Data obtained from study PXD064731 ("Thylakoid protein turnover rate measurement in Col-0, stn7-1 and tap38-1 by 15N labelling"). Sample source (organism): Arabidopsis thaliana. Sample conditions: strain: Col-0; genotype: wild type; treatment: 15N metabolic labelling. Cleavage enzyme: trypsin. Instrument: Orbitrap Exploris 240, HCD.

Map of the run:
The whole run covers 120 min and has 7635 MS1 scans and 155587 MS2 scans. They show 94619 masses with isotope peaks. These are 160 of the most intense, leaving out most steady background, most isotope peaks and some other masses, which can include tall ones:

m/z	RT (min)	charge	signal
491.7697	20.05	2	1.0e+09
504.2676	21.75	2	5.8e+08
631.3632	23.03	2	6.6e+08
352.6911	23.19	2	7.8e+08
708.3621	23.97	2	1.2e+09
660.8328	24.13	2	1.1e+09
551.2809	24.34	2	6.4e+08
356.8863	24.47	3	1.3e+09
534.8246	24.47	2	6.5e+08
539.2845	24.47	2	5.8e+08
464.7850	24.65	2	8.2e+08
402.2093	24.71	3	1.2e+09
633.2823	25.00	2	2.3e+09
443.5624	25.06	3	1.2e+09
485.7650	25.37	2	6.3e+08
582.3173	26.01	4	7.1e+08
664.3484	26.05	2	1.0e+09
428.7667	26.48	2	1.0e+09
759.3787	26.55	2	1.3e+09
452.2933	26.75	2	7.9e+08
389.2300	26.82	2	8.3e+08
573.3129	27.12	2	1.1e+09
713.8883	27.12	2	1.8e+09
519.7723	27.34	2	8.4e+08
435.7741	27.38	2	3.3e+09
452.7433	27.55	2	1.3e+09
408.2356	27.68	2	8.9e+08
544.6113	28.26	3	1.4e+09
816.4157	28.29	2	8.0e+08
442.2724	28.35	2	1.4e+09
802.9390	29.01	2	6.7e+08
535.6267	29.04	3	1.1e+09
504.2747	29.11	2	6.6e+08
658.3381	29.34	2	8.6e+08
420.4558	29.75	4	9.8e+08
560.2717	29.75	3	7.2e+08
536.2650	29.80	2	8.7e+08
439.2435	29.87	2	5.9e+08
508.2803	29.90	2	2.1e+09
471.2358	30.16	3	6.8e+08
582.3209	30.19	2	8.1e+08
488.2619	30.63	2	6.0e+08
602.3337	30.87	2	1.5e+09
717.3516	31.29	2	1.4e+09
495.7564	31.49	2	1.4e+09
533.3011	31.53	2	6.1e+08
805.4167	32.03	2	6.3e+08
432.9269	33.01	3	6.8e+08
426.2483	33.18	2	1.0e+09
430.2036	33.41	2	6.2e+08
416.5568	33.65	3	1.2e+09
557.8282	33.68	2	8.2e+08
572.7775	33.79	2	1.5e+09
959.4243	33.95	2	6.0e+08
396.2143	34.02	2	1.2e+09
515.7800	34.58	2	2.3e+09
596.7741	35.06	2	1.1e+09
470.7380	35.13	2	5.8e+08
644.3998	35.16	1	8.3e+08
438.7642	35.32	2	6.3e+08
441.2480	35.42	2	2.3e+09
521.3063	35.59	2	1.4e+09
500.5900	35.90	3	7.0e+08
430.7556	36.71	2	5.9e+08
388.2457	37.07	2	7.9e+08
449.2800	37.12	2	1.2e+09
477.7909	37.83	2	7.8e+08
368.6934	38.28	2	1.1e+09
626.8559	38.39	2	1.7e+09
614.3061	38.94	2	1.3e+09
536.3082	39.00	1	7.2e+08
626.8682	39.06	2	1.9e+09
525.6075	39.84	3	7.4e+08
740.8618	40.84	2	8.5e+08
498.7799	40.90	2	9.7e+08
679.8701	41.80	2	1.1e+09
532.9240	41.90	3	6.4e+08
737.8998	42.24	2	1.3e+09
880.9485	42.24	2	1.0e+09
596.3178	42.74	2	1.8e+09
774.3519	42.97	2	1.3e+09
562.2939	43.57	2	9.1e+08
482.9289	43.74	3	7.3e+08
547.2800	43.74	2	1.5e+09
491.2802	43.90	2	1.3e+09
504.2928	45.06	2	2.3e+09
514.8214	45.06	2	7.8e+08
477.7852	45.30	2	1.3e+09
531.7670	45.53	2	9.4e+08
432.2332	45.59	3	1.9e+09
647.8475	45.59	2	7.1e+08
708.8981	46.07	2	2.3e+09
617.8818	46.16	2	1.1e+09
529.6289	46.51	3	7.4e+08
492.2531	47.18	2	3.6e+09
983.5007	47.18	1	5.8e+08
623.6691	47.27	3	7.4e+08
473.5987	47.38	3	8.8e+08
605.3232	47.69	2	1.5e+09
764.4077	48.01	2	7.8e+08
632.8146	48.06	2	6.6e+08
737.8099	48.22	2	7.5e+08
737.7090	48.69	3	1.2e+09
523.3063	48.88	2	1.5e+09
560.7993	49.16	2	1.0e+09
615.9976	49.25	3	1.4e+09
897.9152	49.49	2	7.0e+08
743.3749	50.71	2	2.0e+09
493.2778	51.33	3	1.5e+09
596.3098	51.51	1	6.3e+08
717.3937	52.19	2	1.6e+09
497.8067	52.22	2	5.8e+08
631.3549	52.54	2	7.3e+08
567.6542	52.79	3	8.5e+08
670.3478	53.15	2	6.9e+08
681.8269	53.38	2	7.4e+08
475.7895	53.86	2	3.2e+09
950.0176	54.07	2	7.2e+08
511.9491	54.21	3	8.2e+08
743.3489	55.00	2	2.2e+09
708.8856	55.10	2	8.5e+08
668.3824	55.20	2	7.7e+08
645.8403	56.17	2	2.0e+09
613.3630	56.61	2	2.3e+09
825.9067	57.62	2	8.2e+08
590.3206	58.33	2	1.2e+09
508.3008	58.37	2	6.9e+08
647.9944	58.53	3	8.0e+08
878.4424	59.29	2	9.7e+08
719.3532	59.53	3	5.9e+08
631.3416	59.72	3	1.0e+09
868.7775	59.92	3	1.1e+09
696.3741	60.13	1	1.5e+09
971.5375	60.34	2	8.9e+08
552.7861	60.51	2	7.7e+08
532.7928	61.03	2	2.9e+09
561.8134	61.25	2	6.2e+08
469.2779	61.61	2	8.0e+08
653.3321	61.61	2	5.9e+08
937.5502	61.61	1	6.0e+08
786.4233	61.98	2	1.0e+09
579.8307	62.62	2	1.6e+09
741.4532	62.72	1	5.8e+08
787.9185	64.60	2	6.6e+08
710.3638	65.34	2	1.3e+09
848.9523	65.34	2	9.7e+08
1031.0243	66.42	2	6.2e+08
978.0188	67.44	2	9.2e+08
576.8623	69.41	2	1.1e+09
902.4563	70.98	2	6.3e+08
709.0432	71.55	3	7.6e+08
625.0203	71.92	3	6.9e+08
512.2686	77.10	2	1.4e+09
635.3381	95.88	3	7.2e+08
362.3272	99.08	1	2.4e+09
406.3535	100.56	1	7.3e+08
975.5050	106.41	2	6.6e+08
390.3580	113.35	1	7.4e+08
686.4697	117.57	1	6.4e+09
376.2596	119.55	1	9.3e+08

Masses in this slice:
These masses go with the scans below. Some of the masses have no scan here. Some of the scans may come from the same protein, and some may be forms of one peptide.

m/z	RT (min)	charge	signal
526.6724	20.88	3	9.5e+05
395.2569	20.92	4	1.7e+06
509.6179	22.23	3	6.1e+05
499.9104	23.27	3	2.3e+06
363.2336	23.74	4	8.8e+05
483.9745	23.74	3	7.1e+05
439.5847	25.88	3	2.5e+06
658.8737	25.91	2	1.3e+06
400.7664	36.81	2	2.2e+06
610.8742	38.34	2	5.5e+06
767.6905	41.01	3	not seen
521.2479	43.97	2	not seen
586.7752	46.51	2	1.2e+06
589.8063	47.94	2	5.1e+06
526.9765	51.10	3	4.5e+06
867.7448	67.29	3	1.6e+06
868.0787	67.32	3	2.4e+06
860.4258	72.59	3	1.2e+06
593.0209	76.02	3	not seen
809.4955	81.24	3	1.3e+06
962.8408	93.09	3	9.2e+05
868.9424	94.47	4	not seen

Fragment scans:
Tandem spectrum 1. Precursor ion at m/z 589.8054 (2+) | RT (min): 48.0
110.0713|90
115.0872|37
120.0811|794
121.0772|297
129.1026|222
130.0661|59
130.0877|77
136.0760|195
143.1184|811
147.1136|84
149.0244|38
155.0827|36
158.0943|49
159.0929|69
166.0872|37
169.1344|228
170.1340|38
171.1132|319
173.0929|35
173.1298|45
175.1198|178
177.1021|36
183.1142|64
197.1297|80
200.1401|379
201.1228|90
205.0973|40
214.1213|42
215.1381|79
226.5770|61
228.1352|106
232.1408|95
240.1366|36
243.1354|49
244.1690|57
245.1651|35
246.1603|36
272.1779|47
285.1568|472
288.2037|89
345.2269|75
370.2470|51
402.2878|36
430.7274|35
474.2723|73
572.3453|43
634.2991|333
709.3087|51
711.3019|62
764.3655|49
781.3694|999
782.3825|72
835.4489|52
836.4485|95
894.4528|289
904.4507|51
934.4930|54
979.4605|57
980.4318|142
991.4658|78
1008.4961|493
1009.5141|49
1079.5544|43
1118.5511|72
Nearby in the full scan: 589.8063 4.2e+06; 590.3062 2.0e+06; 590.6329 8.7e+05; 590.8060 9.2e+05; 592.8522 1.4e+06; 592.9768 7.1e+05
Match: AVNIFC[Carbamidomethyl]EIGR
Confidence in the match: 0.99
Alternative assignments: n/a
Annotated peaks: {"immonium F": 120.0811, "a_2": 143.1184, "y_1-NH3": 158.0943, "b_2": 171.1132, "y_1": 175.1198, "int. NI-CO": 200.1401, "int. VN": 214.1213, "int. EI-CO": 215.1381, "int. NI": 228.1352, "y_2": 232.1408, "int. EI": 243.1354, "b_3": 285.1568, "y_3": 345.2269, "y_4": 474.2723, "y_5": 634.2991, "y_6": 781.3694, "y_7": 894.4528, "y_8-NH3": 991.4658, "y_8": 1008.4961}

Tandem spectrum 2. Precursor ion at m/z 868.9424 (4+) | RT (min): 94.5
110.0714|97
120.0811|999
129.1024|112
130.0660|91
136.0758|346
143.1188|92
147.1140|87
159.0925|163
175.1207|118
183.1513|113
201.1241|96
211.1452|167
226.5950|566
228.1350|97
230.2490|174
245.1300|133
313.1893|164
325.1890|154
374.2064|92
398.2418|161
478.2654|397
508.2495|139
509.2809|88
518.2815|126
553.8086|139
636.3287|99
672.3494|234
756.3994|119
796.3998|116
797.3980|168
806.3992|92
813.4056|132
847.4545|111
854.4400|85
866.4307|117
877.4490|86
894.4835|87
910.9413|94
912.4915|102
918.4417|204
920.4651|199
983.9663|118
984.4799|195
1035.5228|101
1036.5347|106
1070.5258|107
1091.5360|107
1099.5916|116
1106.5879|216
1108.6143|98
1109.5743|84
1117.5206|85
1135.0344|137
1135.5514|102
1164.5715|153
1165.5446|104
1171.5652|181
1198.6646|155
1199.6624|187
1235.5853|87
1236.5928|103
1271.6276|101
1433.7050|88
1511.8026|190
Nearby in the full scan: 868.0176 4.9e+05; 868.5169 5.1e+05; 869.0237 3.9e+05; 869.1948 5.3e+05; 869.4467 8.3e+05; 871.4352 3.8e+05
Match: APHPLTGLTFAVSDVFDITGYVTGFGHPDWVR
Confidence in the match: 0.90
Alternative assignments: n/a
Annotated peaks: {"immonium H": 110.0714, "immonium F": 120.0811, "immonium Y": 136.0758, "immonium W": 159.0925, "y_1": 175.1207, "b_10-H2O 2+": 509.2809, "b_10 2+": 518.2815, "b_11 2+": 553.8086, "y_5": 672.3494, "y_14 2+": 796.3998, "y_22 3+": 813.4056, "y_7": 866.4307, "y_17 2+": 983.9663, "y_9": 1070.5258, "b_11": 1106.5879, "y_10": 1171.5652, "y_12": 1433.7050}

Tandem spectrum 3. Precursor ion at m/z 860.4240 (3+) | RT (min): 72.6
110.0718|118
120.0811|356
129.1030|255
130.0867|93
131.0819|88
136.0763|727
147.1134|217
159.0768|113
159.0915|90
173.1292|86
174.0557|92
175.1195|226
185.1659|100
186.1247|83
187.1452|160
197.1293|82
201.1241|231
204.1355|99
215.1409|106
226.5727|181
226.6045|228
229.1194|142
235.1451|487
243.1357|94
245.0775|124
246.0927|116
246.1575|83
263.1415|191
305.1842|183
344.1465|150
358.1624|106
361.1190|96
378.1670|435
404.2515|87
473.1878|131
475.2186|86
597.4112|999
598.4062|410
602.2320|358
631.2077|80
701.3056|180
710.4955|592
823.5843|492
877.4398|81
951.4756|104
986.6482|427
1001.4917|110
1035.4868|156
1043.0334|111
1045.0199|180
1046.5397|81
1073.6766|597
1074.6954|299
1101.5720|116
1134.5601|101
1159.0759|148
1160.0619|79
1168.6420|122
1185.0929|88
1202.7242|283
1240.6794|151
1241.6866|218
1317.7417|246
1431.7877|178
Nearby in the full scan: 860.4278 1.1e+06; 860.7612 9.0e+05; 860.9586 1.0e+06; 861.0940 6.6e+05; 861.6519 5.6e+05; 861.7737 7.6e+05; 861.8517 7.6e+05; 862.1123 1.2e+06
Match: VYDISTFMDEHPGGDN[Deamidated]VLLAVTGK
Confidence in the match: 0.75
Alternative assignments: n/a
Annotated peaks: {"immonium H": 110.0718, "immonium F": 120.0811, "y_1-H2O": 129.1030, "y_1-NH3": 130.0867, "immonium Y": 136.0763, "y_1": 147.1134, "y_2-H2O": 186.1247, "y_2": 204.1355, "a_2": 235.1451, "b_2": 263.1415, "y_3": 305.1842, "b_3": 378.1670, "y_4": 404.2515, "y_17 2+": 877.4398, "y_19 2+": 1001.4917, "y_20 2+": 1045.0199, "y_22 2+": 1159.0759, "y_13": 1241.6866}

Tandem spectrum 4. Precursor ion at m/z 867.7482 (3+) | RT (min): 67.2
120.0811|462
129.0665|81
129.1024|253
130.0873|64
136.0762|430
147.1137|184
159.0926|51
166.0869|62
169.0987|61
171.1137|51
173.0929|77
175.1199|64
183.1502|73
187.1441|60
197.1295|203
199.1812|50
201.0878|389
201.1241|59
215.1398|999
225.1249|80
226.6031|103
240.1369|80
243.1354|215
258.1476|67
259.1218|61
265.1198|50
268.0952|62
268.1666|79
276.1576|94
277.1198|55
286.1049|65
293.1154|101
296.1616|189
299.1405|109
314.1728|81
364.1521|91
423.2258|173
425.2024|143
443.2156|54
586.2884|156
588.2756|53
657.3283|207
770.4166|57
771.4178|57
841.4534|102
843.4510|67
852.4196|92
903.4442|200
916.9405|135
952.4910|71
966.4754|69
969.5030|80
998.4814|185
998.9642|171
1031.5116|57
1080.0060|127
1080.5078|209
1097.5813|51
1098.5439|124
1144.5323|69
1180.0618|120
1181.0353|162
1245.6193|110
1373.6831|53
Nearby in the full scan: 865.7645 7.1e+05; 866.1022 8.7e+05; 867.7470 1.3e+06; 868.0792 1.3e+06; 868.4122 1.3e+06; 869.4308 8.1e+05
Match: EIAEYYESDQKFEQAIAYFEK
Confidence in the match: 0.99
Alternative assignments: n/a
Annotated peaks: {"immonium F": 120.0811, "y_1-H2O": 129.1024, "y_1-NH3": 130.0873, "immonium Y": 136.0762, "y_1": 147.1137, "int. AE-CO": 173.0929, "int. AE": 201.0878, "a_2": 215.1398, "b_2-H2O": 225.1249, "b_2": 243.1354, "y_2-H2O": 258.1476, "int. EY-CO": 265.1198, "y_2": 276.1576, "int. FE": 277.1198, "int. EY": 293.1154, "b_3-H2O": 296.1616, "b_3": 314.1728, "int. AEY": 364.1521, "y_3": 423.2258, "b_4-H2O": 425.2024, "b_4": 443.2156, "y_4": 586.2884, "b_5-H2O": 588.2756, "y_5": 657.3283, "y_6": 770.4166, "y_6 isotope": 771.4178, "y_7": 841.4534, "y_14 2+": 852.4196, "y_15 2+": 916.9405, "y_8-NH3": 952.4910, "y_8": 969.5030, "y_16 2+": 998.4814, "y_17 2+": 1080.0060, "y_17 2+ isotope": 1080.5078, "y_9": 1098.5439, "y_18 2+": 1144.5323, "y_19 2+": 1180.0618, "y_10": 1245.6193}

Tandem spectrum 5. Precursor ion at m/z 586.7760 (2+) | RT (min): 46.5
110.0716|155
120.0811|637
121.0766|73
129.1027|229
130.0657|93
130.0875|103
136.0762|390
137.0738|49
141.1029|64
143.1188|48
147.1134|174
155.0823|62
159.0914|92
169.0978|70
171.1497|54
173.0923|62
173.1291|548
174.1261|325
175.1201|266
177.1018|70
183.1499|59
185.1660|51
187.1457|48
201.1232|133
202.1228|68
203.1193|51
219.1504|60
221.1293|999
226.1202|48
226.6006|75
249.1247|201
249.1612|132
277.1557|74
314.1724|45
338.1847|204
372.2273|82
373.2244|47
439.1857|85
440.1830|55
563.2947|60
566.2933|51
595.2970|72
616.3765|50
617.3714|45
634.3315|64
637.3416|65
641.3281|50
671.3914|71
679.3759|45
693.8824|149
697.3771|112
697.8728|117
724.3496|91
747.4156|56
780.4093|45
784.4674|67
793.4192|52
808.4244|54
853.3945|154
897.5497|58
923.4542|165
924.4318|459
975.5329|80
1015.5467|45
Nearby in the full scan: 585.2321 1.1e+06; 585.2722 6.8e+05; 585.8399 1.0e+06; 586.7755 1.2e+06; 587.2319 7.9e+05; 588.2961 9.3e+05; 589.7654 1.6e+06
Match: TFAEEFLC[Carbamidomethyl]R
Confidence in the match: 0.99
Alternative assignments: n/a
Annotated peaks: {"immonium F": 120.0811, "y_1": 175.1201, "a_2": 221.1293, "b_2": 249.1247, "y_5": 724.3496, "y_6": 853.3945, "y_7": 924.4318}

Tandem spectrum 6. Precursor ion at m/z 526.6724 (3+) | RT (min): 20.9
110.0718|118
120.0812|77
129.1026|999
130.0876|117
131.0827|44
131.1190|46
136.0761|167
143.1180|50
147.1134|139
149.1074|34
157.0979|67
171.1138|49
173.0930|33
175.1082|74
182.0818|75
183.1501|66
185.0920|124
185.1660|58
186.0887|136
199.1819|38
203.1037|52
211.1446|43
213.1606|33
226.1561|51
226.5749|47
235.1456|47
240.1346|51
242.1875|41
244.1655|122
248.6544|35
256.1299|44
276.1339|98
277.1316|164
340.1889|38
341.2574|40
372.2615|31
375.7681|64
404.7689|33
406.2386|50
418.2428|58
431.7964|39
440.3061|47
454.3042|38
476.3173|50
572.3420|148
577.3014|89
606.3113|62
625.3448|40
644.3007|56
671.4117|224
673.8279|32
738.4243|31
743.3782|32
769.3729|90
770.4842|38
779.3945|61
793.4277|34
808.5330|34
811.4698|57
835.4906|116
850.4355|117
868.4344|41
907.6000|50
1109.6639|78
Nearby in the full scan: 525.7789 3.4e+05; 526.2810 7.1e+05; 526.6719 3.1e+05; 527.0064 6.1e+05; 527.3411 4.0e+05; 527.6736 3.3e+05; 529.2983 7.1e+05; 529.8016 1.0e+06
Match: KVIKPELVVAEKPK
Confidence in the match: 0.99
Alternative assignments: n/a
Annotated peaks: {"y_1-H2O": 129.1026, "y_1-NH3": 130.0876, "y_1": 147.1134, "b_2-NH3": 211.1446, "y_2-H2O": 226.1561, "y_2": 244.1655, "int. PEL": 340.1889, "b_3": 341.2574, "y_3": 372.2615, "b_7 2+": 404.7689, "b_8 2+": 454.3042, "y_5": 572.3420, "y_6": 671.4117, "y_7": 770.4842, "b_7": 808.5330, "b_8": 907.6000, "y_10": 1109.6639}

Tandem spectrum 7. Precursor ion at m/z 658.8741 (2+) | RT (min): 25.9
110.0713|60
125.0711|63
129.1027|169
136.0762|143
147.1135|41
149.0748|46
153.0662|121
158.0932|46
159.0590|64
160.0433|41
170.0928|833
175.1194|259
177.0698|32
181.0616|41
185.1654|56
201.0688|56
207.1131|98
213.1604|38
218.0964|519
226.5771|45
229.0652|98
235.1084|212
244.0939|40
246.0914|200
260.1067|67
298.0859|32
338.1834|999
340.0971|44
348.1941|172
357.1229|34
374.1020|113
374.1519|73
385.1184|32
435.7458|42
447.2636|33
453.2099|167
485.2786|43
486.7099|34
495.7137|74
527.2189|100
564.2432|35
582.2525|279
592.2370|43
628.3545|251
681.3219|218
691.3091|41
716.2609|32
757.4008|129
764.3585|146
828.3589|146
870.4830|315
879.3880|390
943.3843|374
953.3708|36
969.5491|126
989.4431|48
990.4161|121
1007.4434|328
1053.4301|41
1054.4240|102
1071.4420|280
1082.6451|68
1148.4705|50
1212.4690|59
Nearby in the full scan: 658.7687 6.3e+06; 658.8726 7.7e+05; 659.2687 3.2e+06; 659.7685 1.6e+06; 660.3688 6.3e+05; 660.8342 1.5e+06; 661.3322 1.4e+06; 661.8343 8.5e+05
Match: YALVLEPNNKR
Confidence in the match: 0.99
Alternative assignments: n/a
Annotated peaks: {"immonium Y": 136.0762, "y_1-NH3": 158.0932, "y_1": 175.1194, "a_2": 207.1131, "b_2": 235.1084, "b_3": 348.1941, "y_7 2+": 435.7458, "b_4": 447.2636, "y_8 2+": 485.2786, "y_5": 628.3545, "y_6": 757.4008, "y_7": 870.4830, "y_8": 969.5491, "y_9": 1082.6451}
Looks chimeric with: NMQDM[Oxidation]VEDYR, charge 2, m/z 658.77; its peaks: b_2 246.0914, y_2 338.1834, b_3 374.1519, y_3 453.2099, y_4 582.2525, y_5 681.3219, y_6 828.3589, y_7 943.3843, y_8 1071.4420

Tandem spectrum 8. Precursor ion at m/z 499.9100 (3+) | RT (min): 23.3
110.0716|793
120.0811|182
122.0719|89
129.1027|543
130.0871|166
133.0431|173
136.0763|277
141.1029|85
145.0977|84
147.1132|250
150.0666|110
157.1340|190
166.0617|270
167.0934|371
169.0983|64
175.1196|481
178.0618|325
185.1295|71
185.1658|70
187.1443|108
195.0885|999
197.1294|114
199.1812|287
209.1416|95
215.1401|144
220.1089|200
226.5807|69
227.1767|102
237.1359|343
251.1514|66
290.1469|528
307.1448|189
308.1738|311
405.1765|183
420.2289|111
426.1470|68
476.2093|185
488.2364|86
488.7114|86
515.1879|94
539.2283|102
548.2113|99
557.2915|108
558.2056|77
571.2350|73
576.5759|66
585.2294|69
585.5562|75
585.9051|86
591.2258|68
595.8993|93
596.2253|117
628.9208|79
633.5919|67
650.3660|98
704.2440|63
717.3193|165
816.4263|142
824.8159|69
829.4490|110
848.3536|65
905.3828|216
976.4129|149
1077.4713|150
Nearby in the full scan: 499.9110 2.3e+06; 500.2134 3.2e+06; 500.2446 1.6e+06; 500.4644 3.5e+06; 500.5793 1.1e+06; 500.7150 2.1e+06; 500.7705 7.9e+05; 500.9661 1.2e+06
Match: GHLLTAGMC[Carbamidomethyl]HLC[Carbamidomethyl]K
Confidence in the match: 0.99
Alternative assignments: n/a
Annotated peaks: {"immonium H": 110.0716, "y_1-H2O": 129.1027, "y_1-NH3": 130.0871, "immonium C(cam)": 133.0431, "y_1": 147.1132, "a_2": 167.0934, "b_2": 195.0885, "y_2": 307.1448, "b_3": 308.1738, "y_3": 420.2289, "y_8 2+": 488.7114, "y_9 2+": 539.2283, "y_4": 557.2915, "b_7": 650.3660, "y_5": 717.3193, "y_6": 848.3536, "y_7": 905.3828, "y_8": 976.4129, "y_9": 1077.4713}

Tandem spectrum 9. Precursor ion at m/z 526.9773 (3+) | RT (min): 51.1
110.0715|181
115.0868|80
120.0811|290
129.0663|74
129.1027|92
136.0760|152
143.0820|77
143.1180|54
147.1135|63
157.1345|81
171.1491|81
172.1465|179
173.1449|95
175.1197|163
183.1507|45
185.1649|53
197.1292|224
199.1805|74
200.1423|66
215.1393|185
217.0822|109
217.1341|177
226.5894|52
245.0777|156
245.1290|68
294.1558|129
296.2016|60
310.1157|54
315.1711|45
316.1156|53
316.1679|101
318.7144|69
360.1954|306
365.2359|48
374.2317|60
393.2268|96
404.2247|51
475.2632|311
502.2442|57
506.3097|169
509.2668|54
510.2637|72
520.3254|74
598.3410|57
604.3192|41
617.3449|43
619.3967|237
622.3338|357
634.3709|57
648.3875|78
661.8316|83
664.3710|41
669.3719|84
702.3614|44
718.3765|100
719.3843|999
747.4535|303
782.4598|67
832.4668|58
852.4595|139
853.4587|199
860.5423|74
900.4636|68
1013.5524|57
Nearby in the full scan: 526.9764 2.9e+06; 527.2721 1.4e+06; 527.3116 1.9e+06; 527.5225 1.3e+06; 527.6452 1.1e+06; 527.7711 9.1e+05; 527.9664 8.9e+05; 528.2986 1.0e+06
Match: VGHVLLQLPFATQR
Confidence in the match: 0.99
Alternative assignments: n/a
Annotated peaks: {"immonium H": 110.0715, "immonium F": 120.0811, "a_2": 129.1027, "y_1": 175.1197, "int. PF-CO": 217.1341, "int. PF": 245.1290, "b_3": 294.1558, "int. PFA": 316.1679, "y_6 2+": 360.1954, "b_7 2+": 374.2317, "b_4": 393.2268, "y_3": 404.2247, "y_4": 475.2632, "b_5": 506.3097, "y_5-H2O": 604.3192, "b_6": 619.3967, "y_5": 622.3338, "y_11-H2O 2+": 634.3709, "y_6-NH3": 702.3614, "y_6": 719.3843, "b_7": 747.4535, "y_7": 832.4668, "b_8": 860.5423}

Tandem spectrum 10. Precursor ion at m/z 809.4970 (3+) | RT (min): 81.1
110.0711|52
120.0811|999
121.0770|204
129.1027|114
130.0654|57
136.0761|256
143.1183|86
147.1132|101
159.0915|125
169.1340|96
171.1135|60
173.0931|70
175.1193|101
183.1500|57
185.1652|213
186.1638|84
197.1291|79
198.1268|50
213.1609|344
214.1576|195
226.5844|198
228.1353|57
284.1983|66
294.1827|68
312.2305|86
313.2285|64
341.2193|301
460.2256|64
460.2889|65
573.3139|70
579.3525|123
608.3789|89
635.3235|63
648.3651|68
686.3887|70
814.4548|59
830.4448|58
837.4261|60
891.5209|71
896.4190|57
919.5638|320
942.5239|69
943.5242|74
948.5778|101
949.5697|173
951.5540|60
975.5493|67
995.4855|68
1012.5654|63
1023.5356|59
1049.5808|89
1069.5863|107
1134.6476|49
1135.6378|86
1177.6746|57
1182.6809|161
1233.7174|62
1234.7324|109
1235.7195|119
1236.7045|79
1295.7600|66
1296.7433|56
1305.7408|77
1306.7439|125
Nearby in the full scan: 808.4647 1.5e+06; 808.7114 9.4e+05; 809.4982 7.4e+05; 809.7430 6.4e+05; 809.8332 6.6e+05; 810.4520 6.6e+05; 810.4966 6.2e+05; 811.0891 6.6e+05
Match: VAIGSLLKDDGILVIPTLPAVPPK
Confidence in the match: 0.90
Alternative assignments: n/a
Annotated peaks: {"y_1-H2O": 129.1027, "a_2": 143.1183, "y_1": 147.1132, "b_2": 171.1135, "b_3": 284.1983, "int. VPP": 294.1827, "b_4": 341.2193, "y_9 2+": 460.2889, "int. PTLPAV": 579.3525, "y_6": 608.3789, "y_9": 919.5638, "b_19-H2O 2+": 949.5697, "b_10": 1012.5654, "b_11": 1069.5863, "b_12": 1182.6809, "b_13": 1295.7600}

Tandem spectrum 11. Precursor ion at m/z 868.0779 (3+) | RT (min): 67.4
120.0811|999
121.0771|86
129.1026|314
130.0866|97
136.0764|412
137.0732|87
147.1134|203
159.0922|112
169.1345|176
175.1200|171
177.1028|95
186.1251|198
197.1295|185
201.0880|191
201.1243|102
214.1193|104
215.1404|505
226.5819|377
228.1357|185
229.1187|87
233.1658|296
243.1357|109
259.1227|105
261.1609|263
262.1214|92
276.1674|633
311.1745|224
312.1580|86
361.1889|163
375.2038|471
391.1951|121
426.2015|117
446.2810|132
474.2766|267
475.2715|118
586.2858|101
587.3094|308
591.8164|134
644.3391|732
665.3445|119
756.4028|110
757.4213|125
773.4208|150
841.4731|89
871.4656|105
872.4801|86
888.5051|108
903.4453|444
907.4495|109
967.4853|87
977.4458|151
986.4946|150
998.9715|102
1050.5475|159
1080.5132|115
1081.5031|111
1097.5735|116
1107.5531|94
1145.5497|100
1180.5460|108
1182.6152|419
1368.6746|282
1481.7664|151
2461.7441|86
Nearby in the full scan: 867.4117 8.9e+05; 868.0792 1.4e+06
Match: EIAEYYESDQKFEQ[Deamidated]AIAYFEK
Confidence in the match: 0.20
Alternative assignments: EIAEYYESDQ[Deamidated]KFEQAIAYFEK (prob. 0.15)
Annotated peaks (best match): {"immonium F": 120.0811, "y_1-H2O": 129.1026, "y_1-NH3": 130.0866, "immonium Y": 136.0764, "y_1": 147.1134, "a_2": 215.1404, "b_2": 243.1357, "y_4": 586.2858, "y_16 2+": 998.9715, "y_17 2+": 1080.5132, "b_18-H2O 2+": 1081.5031, "y_19 2+": 1180.5460}

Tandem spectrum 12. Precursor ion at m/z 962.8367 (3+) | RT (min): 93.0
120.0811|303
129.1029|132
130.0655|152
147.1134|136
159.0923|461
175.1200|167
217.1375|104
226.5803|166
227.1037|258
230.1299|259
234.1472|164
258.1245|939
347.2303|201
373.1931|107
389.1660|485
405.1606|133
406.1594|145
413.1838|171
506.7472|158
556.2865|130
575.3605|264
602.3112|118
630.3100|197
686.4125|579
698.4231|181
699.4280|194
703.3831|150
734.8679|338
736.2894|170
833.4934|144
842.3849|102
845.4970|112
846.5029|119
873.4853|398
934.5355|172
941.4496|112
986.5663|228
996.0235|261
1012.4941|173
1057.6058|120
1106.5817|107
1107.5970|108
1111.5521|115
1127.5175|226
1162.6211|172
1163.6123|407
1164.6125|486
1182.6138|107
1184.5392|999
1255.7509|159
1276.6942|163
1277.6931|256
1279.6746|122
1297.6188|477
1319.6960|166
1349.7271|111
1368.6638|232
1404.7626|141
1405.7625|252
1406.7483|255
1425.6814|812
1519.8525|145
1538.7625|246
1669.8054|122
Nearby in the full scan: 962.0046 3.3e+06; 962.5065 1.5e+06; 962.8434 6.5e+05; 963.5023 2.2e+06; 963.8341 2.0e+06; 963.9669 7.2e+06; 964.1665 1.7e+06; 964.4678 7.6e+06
Match: IPGGAC[Carbamidomethyl]SGAAVAVATNAVDFALGIDTVGGVR
Confidence in the match: 0.90
Alternative assignments: n/a
Annotated peaks: {"immonium F": 120.0811, "y_1": 175.1200, "y_7": 703.3831, "b_10": 842.3849, "y_9": 873.4853, "b_11": 941.4496, "y_10": 986.5663, "b_12": 1012.4941, "y_11": 1057.6058, "b_13": 1111.5521, "b_14": 1182.6138, "y_13": 1319.6960}

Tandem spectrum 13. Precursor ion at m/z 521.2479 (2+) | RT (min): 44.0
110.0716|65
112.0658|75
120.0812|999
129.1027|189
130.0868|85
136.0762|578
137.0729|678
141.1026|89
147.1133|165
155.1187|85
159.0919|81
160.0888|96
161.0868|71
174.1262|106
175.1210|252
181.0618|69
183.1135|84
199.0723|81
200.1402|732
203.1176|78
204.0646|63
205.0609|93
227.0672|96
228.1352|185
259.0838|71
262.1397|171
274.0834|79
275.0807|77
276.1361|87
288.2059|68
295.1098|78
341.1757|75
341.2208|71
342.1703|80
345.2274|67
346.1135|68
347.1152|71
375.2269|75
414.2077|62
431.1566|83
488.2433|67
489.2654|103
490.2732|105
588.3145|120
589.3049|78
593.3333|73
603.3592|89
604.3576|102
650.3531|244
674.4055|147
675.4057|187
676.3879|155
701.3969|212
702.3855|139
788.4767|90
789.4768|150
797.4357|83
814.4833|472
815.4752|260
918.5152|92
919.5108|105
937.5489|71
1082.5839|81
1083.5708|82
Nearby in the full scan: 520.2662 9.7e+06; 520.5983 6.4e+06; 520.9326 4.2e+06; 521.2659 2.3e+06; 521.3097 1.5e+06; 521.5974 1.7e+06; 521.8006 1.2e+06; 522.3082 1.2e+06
Match: EDFGAFIDK
Confidence in the match: 0.99
Alternative assignments: n/a
Annotated peaks: {"immonium F": 120.0812, "y_1-H2O": 129.1027, "y_1-NH3": 130.0868, "y_1": 147.1133, "b_2-H2O": 227.0672, "y_2": 262.1397, "int. FGA": 276.1361, "y_3": 375.2269, "b_4-H2O": 431.1566, "y_5": 593.3333, "y_6": 650.3531}
Looks chimeric with: NILLNEGIR, charge 2, m/z 521.31; its peaks: y_1 175.1210, b_2 228.1352, y_2 288.2059, b_3 341.2208, y_3 345.2274, y_5 588.3145, y_6 701.3969, y_7 814.4833

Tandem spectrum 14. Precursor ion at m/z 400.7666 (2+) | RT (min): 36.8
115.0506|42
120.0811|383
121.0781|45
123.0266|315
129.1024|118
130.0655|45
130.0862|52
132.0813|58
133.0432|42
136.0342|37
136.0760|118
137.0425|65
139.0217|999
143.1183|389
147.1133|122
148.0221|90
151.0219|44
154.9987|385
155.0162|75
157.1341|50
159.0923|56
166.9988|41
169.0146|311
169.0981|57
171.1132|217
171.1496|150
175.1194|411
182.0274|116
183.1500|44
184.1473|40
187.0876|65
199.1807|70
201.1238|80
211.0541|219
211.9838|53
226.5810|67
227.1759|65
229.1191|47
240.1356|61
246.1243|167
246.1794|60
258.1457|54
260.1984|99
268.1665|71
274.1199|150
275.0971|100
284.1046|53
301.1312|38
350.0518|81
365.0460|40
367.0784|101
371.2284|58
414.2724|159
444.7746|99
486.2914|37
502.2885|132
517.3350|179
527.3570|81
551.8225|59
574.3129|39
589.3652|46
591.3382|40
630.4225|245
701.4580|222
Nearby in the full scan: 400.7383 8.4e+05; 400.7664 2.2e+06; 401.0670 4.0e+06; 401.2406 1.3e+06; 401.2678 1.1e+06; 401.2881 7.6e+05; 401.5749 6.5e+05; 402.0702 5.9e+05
Match: VAIGSLLK
Confidence in the match: 0.98
Alternative assignments: n/a
Annotated peaks: {"y_1-H2O": 129.1024, "y_1-NH3": 130.0862, "a_2": 143.1183, "y_1": 147.1133, "b_2": 171.1132, "y_2": 260.1984, "y_5": 517.3350, "y_6": 630.4225, "y_7": 701.4580}

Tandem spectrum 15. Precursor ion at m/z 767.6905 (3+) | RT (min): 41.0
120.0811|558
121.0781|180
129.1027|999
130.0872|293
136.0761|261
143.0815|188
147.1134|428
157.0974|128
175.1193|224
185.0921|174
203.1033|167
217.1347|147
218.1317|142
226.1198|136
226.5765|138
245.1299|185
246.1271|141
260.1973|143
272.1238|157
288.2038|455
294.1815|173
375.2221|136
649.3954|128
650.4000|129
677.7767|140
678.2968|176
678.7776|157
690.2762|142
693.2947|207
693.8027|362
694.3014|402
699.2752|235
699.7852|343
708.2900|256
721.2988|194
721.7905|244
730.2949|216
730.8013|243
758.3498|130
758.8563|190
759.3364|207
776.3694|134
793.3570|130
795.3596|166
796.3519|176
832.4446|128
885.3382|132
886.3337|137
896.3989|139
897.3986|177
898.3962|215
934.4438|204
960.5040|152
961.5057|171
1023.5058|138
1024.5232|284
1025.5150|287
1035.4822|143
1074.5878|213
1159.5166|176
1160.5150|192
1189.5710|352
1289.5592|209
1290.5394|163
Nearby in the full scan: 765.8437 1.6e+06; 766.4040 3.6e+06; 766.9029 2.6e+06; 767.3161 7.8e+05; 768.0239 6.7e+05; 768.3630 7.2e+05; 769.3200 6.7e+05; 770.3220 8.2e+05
Match: AAEFFQNEEVTTSANQC[Carbamidomethyl]NLK
Confidence in the match: 0.90
Alternative assignments: n/a
Annotated peaks: {"immonium F": 120.0811, "y_1-H2O": 129.1027, "y_1-NH3": 130.0872, "b_2": 143.0815, "y_1": 147.1134, "y_2": 260.1973, "b_3": 272.1238, "y_6-NH3": 759.3364, "y_6": 776.3694, "y_14-H2O 2+": 795.3596, "y_8": 934.4438, "y_9": 1035.4822}

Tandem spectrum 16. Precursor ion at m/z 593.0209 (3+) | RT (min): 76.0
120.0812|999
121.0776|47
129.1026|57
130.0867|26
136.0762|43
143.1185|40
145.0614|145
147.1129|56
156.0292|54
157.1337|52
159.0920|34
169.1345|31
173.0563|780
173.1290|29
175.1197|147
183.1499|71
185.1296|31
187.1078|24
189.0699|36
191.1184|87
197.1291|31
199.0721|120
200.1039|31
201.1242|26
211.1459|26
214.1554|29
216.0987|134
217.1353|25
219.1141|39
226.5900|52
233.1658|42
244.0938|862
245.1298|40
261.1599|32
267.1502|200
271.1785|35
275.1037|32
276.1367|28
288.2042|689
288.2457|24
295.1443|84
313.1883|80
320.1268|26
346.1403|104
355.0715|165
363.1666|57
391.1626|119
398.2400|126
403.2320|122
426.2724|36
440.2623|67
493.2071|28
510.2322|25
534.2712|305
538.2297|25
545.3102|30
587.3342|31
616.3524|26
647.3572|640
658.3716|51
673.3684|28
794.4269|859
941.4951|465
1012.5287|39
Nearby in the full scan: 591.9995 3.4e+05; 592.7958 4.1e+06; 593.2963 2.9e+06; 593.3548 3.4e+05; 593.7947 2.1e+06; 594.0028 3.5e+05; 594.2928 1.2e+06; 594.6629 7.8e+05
Match: unidentified
Some peaks fit a peptide that may have been co-isolated: DGAFFLMDLR, charge 2, m/z 592.80; its peaks: b_2 173.0563, y_1 175.1197, b_3 244.0938, y_2 288.2042, b_4 391.1626, y_3 403.2320, y_4 534.2712, b_5 538.2297, y_5 647.3572, y_6 794.4269, y_7 941.4951, y_8 1012.5287

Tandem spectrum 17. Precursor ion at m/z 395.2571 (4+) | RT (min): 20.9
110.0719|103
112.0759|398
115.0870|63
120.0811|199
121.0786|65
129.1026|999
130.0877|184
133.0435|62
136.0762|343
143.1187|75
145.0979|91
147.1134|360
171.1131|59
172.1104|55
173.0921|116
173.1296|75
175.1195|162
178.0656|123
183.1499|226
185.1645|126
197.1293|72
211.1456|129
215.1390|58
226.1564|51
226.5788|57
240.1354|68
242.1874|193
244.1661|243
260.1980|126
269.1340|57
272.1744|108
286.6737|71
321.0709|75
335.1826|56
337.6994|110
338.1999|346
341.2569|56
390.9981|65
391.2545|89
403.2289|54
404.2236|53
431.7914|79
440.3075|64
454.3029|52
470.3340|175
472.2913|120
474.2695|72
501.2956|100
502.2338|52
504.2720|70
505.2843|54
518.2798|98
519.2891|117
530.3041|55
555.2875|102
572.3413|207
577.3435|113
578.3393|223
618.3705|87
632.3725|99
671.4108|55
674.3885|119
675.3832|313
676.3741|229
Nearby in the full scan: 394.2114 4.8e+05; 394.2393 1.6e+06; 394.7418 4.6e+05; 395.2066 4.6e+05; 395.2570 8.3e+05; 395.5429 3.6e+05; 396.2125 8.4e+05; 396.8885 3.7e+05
Same neutral mass as scan 6, in a different charge state and at about the same time. Recurring here: scan 6's b_3, b_8 2+, y_1, y_2, y_5 and y_6.
Match: KVIKPELVVAEKPK
Confidence in the match: 0.99
Alternative assignments: n/a
Annotated peaks: {"y_1-H2O": 129.1026, "y_1-NH3": 130.0877, "y_1": 147.1134, "b_2-NH3": 211.1456, "y_2-H2O": 226.1564, "y_2": 244.1661, "y_5 2+": 286.6737, "b_3": 341.2569, "prec-NH3 4+": 390.9981, "b_8 2+": 454.3029, "y_5": 572.3413, "y_6": 671.4108}

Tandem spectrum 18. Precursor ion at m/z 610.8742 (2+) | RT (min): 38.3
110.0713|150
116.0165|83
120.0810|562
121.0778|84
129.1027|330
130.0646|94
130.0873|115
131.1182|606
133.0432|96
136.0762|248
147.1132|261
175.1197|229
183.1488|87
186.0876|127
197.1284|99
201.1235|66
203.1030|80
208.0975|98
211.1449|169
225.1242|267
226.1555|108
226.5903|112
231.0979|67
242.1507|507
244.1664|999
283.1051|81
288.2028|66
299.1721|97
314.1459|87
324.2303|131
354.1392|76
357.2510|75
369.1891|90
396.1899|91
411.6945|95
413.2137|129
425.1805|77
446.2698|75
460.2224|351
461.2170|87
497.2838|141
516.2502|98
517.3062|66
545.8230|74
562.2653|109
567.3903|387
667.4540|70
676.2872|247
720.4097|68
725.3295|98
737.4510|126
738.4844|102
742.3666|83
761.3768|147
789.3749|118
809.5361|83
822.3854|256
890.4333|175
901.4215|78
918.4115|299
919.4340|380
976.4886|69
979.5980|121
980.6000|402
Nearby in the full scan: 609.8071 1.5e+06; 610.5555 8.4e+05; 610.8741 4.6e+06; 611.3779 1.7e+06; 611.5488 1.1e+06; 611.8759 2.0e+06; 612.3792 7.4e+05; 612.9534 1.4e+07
Match: LQGNAAVPLIPK
Confidence in the match: 0.99
Alternative assignments: n/a
Annotated peaks: {"y_1-H2O": 129.1027, "y_1-NH3": 130.0873, "y_1": 147.1132, "b_2-NH3": 225.1242, "y_2-H2O": 226.1555, "b_2": 242.1507, "y_2": 244.1664, "b_3": 299.1721, "int. GNAA": 314.1459, "int. PLI": 324.2303, "y_3": 357.2510, "b_4-NH3": 396.1899, "b_4": 413.2137, "y_11-NH3 2+": 545.8230, "y_5": 567.3903, "y_10": 979.5980}

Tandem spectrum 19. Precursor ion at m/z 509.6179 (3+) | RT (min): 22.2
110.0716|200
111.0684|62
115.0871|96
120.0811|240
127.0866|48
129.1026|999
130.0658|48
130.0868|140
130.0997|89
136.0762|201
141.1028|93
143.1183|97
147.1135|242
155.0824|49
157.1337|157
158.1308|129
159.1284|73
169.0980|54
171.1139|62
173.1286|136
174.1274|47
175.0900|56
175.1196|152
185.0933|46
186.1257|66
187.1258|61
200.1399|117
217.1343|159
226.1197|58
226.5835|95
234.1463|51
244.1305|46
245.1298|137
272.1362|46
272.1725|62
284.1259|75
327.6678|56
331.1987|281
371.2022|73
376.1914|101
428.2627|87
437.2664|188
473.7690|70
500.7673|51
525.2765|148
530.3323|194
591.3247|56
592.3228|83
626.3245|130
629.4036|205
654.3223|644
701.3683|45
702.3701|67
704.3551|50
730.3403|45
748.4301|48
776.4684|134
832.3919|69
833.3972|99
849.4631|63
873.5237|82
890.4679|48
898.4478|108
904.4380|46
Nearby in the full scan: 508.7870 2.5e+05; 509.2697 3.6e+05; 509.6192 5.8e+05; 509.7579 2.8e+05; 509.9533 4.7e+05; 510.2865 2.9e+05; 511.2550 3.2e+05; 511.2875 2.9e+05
Match: DRVPGEPFVAKPSK
Confidence in the match: 0.99
Alternative assignments: n/a
Annotated peaks: {"immonium F": 120.0811, "y_1-H2O": 129.1026, "y_1-NH3": 130.0868, "y_1": 147.1135, "b_4-NH3 2+": 226.1197, "y_2": 234.1463, "b_2": 272.1362, "int. PGE": 284.1259, "b_6 2+": 327.6678, "y_3": 331.1987, "b_3": 371.2022, "b_7 2+": 376.1914, "y_8-H2O 2+": 428.2627, "y_8 2+": 437.2664, "b_5": 525.2765, "y_5": 530.3323, "a_6": 626.3245, "y_6": 629.4036, "b_6": 654.3223, "y_7": 776.4684, "y_8": 873.5237, "b_8": 898.4478}

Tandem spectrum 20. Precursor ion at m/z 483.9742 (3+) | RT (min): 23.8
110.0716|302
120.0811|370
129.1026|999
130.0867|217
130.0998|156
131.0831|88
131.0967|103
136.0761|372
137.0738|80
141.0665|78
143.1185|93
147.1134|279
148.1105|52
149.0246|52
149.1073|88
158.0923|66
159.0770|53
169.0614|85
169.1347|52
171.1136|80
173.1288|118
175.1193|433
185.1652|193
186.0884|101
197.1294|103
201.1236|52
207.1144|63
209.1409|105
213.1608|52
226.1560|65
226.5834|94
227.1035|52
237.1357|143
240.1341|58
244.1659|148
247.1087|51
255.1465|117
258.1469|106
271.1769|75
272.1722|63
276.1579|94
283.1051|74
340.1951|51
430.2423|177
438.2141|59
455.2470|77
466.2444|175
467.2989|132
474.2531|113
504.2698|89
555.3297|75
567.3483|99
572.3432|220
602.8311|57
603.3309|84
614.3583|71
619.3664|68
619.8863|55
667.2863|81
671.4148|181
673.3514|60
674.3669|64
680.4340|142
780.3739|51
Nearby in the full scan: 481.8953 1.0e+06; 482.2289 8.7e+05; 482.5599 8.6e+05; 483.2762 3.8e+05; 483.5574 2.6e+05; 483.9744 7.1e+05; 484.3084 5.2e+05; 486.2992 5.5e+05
Compared with scan 6, this peptide measures about 128.09 Da lighter. Recurring here: scan 6's y_1, y_2, y_5 and y_6. Shifted by that mass: that scan's b_3 to 213.1608 (b_2 here), b_7 to 680.4340 (b_6 here).
Match: VIKPELVVAEKPK
Confidence in the match: 0.99
Alternative assignments: n/a
Annotated peaks: {"y_1-H2O": 129.1026, "y_1-NH3": 130.0867, "y_1": 147.1134, "a_2": 185.1652, "b_2": 213.1608, "y_2-H2O": 226.1560, "y_2": 244.1659, "y_10 2+": 555.3297, "b_5": 567.3483, "y_5": 572.3432, "y_6": 671.4148, "b_6": 680.4340}

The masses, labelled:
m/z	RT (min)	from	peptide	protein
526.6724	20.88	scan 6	KVIKPELVVAEKPK	RER6
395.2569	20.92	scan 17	KVIKPELVVAEKPK	RER6
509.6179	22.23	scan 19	DRVPGEPFVAKPSK	Saposin B-type domain-containing protein (A0A5S9XX06)
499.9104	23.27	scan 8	GHLLTAGMC[Carbamidomethyl]HLC[Carbamidomethyl]K	ASNAP2 (or a close relative)
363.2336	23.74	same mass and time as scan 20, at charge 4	VIKPELVVAEKPK	RER6
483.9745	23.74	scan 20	VIKPELVVAEKPK	RER6
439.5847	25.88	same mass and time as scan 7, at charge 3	YALVLEPNNKR	OEP64
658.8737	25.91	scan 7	YALVLEPNNKR	OEP64
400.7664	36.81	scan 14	VAIGSLLK	OEP64
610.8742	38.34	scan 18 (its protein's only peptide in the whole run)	LQGNAAVPLIPK	At2g02050 (rests on one peptide)
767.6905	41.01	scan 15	AAEFFQNEEVTTSANQC[Carbamidomethyl]NLK	ASNAP2
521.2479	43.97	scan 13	EDFGAFIDK	OEP64
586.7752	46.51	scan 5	TFAEEFLC[Carbamidomethyl]R	AGM1
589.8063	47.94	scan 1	AVNIFC[Carbamidomethyl]EIGR	ASNAP2
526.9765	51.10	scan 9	VGHVLLQLPFATQR	OEP64
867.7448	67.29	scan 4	EIAEYYESDQKFEQAIAYFEK	ASNAP2
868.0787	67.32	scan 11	EIAEYYESDQKFEQ[Deamidated]AIAYFEK (only a guess)	ASNAP2, if the peptide is right
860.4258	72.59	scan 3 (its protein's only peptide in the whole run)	VYDISTFMDEHPGGDN[Deamidated]VLLAVTGK (uncertain)	CYTB5-C, if the peptide is right (rests on one peptide)
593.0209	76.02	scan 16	unknown	-
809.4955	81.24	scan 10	VAIGSLLKDDGILVIPTLPAVPPK	OEP64
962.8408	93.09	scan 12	IPGGAC[Carbamidomethyl]SGAAVAVATNAVDFALGIDTVGGVR	OEP64
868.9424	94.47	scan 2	APHPLTGLTFAVSDVFDITGYVTGFGHPDWVR	OEP64

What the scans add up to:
- Scans 1, 4, 8 and 15: 4 peptides of Alpha-soluble NSF attachment protein 2 (ASNAP2, Q9SPE6). These scans cover residues 98-107, 117-157 and 194-206 of its 289 residues. 1 of the peptides could also come from a close relative. Scan 11 may belong here too.
- Scans 2, 7, 9, 10, 12, 13 and 14: 7 peptides of Outer envelope protein 64, chloroplastic (OEP64, Q9LVH5). These scans cover residues 32-40, 54-85, 139-169, 215-228, 361-384 and 567-577 of its 589 residues.
- Scans 6, 17 and 20: 2 peptides of Protein RETICULATA-RELATED 6, chloroplastic (RER6, Q8RWG3). These scans cover residues 621-634 of its 745 residues.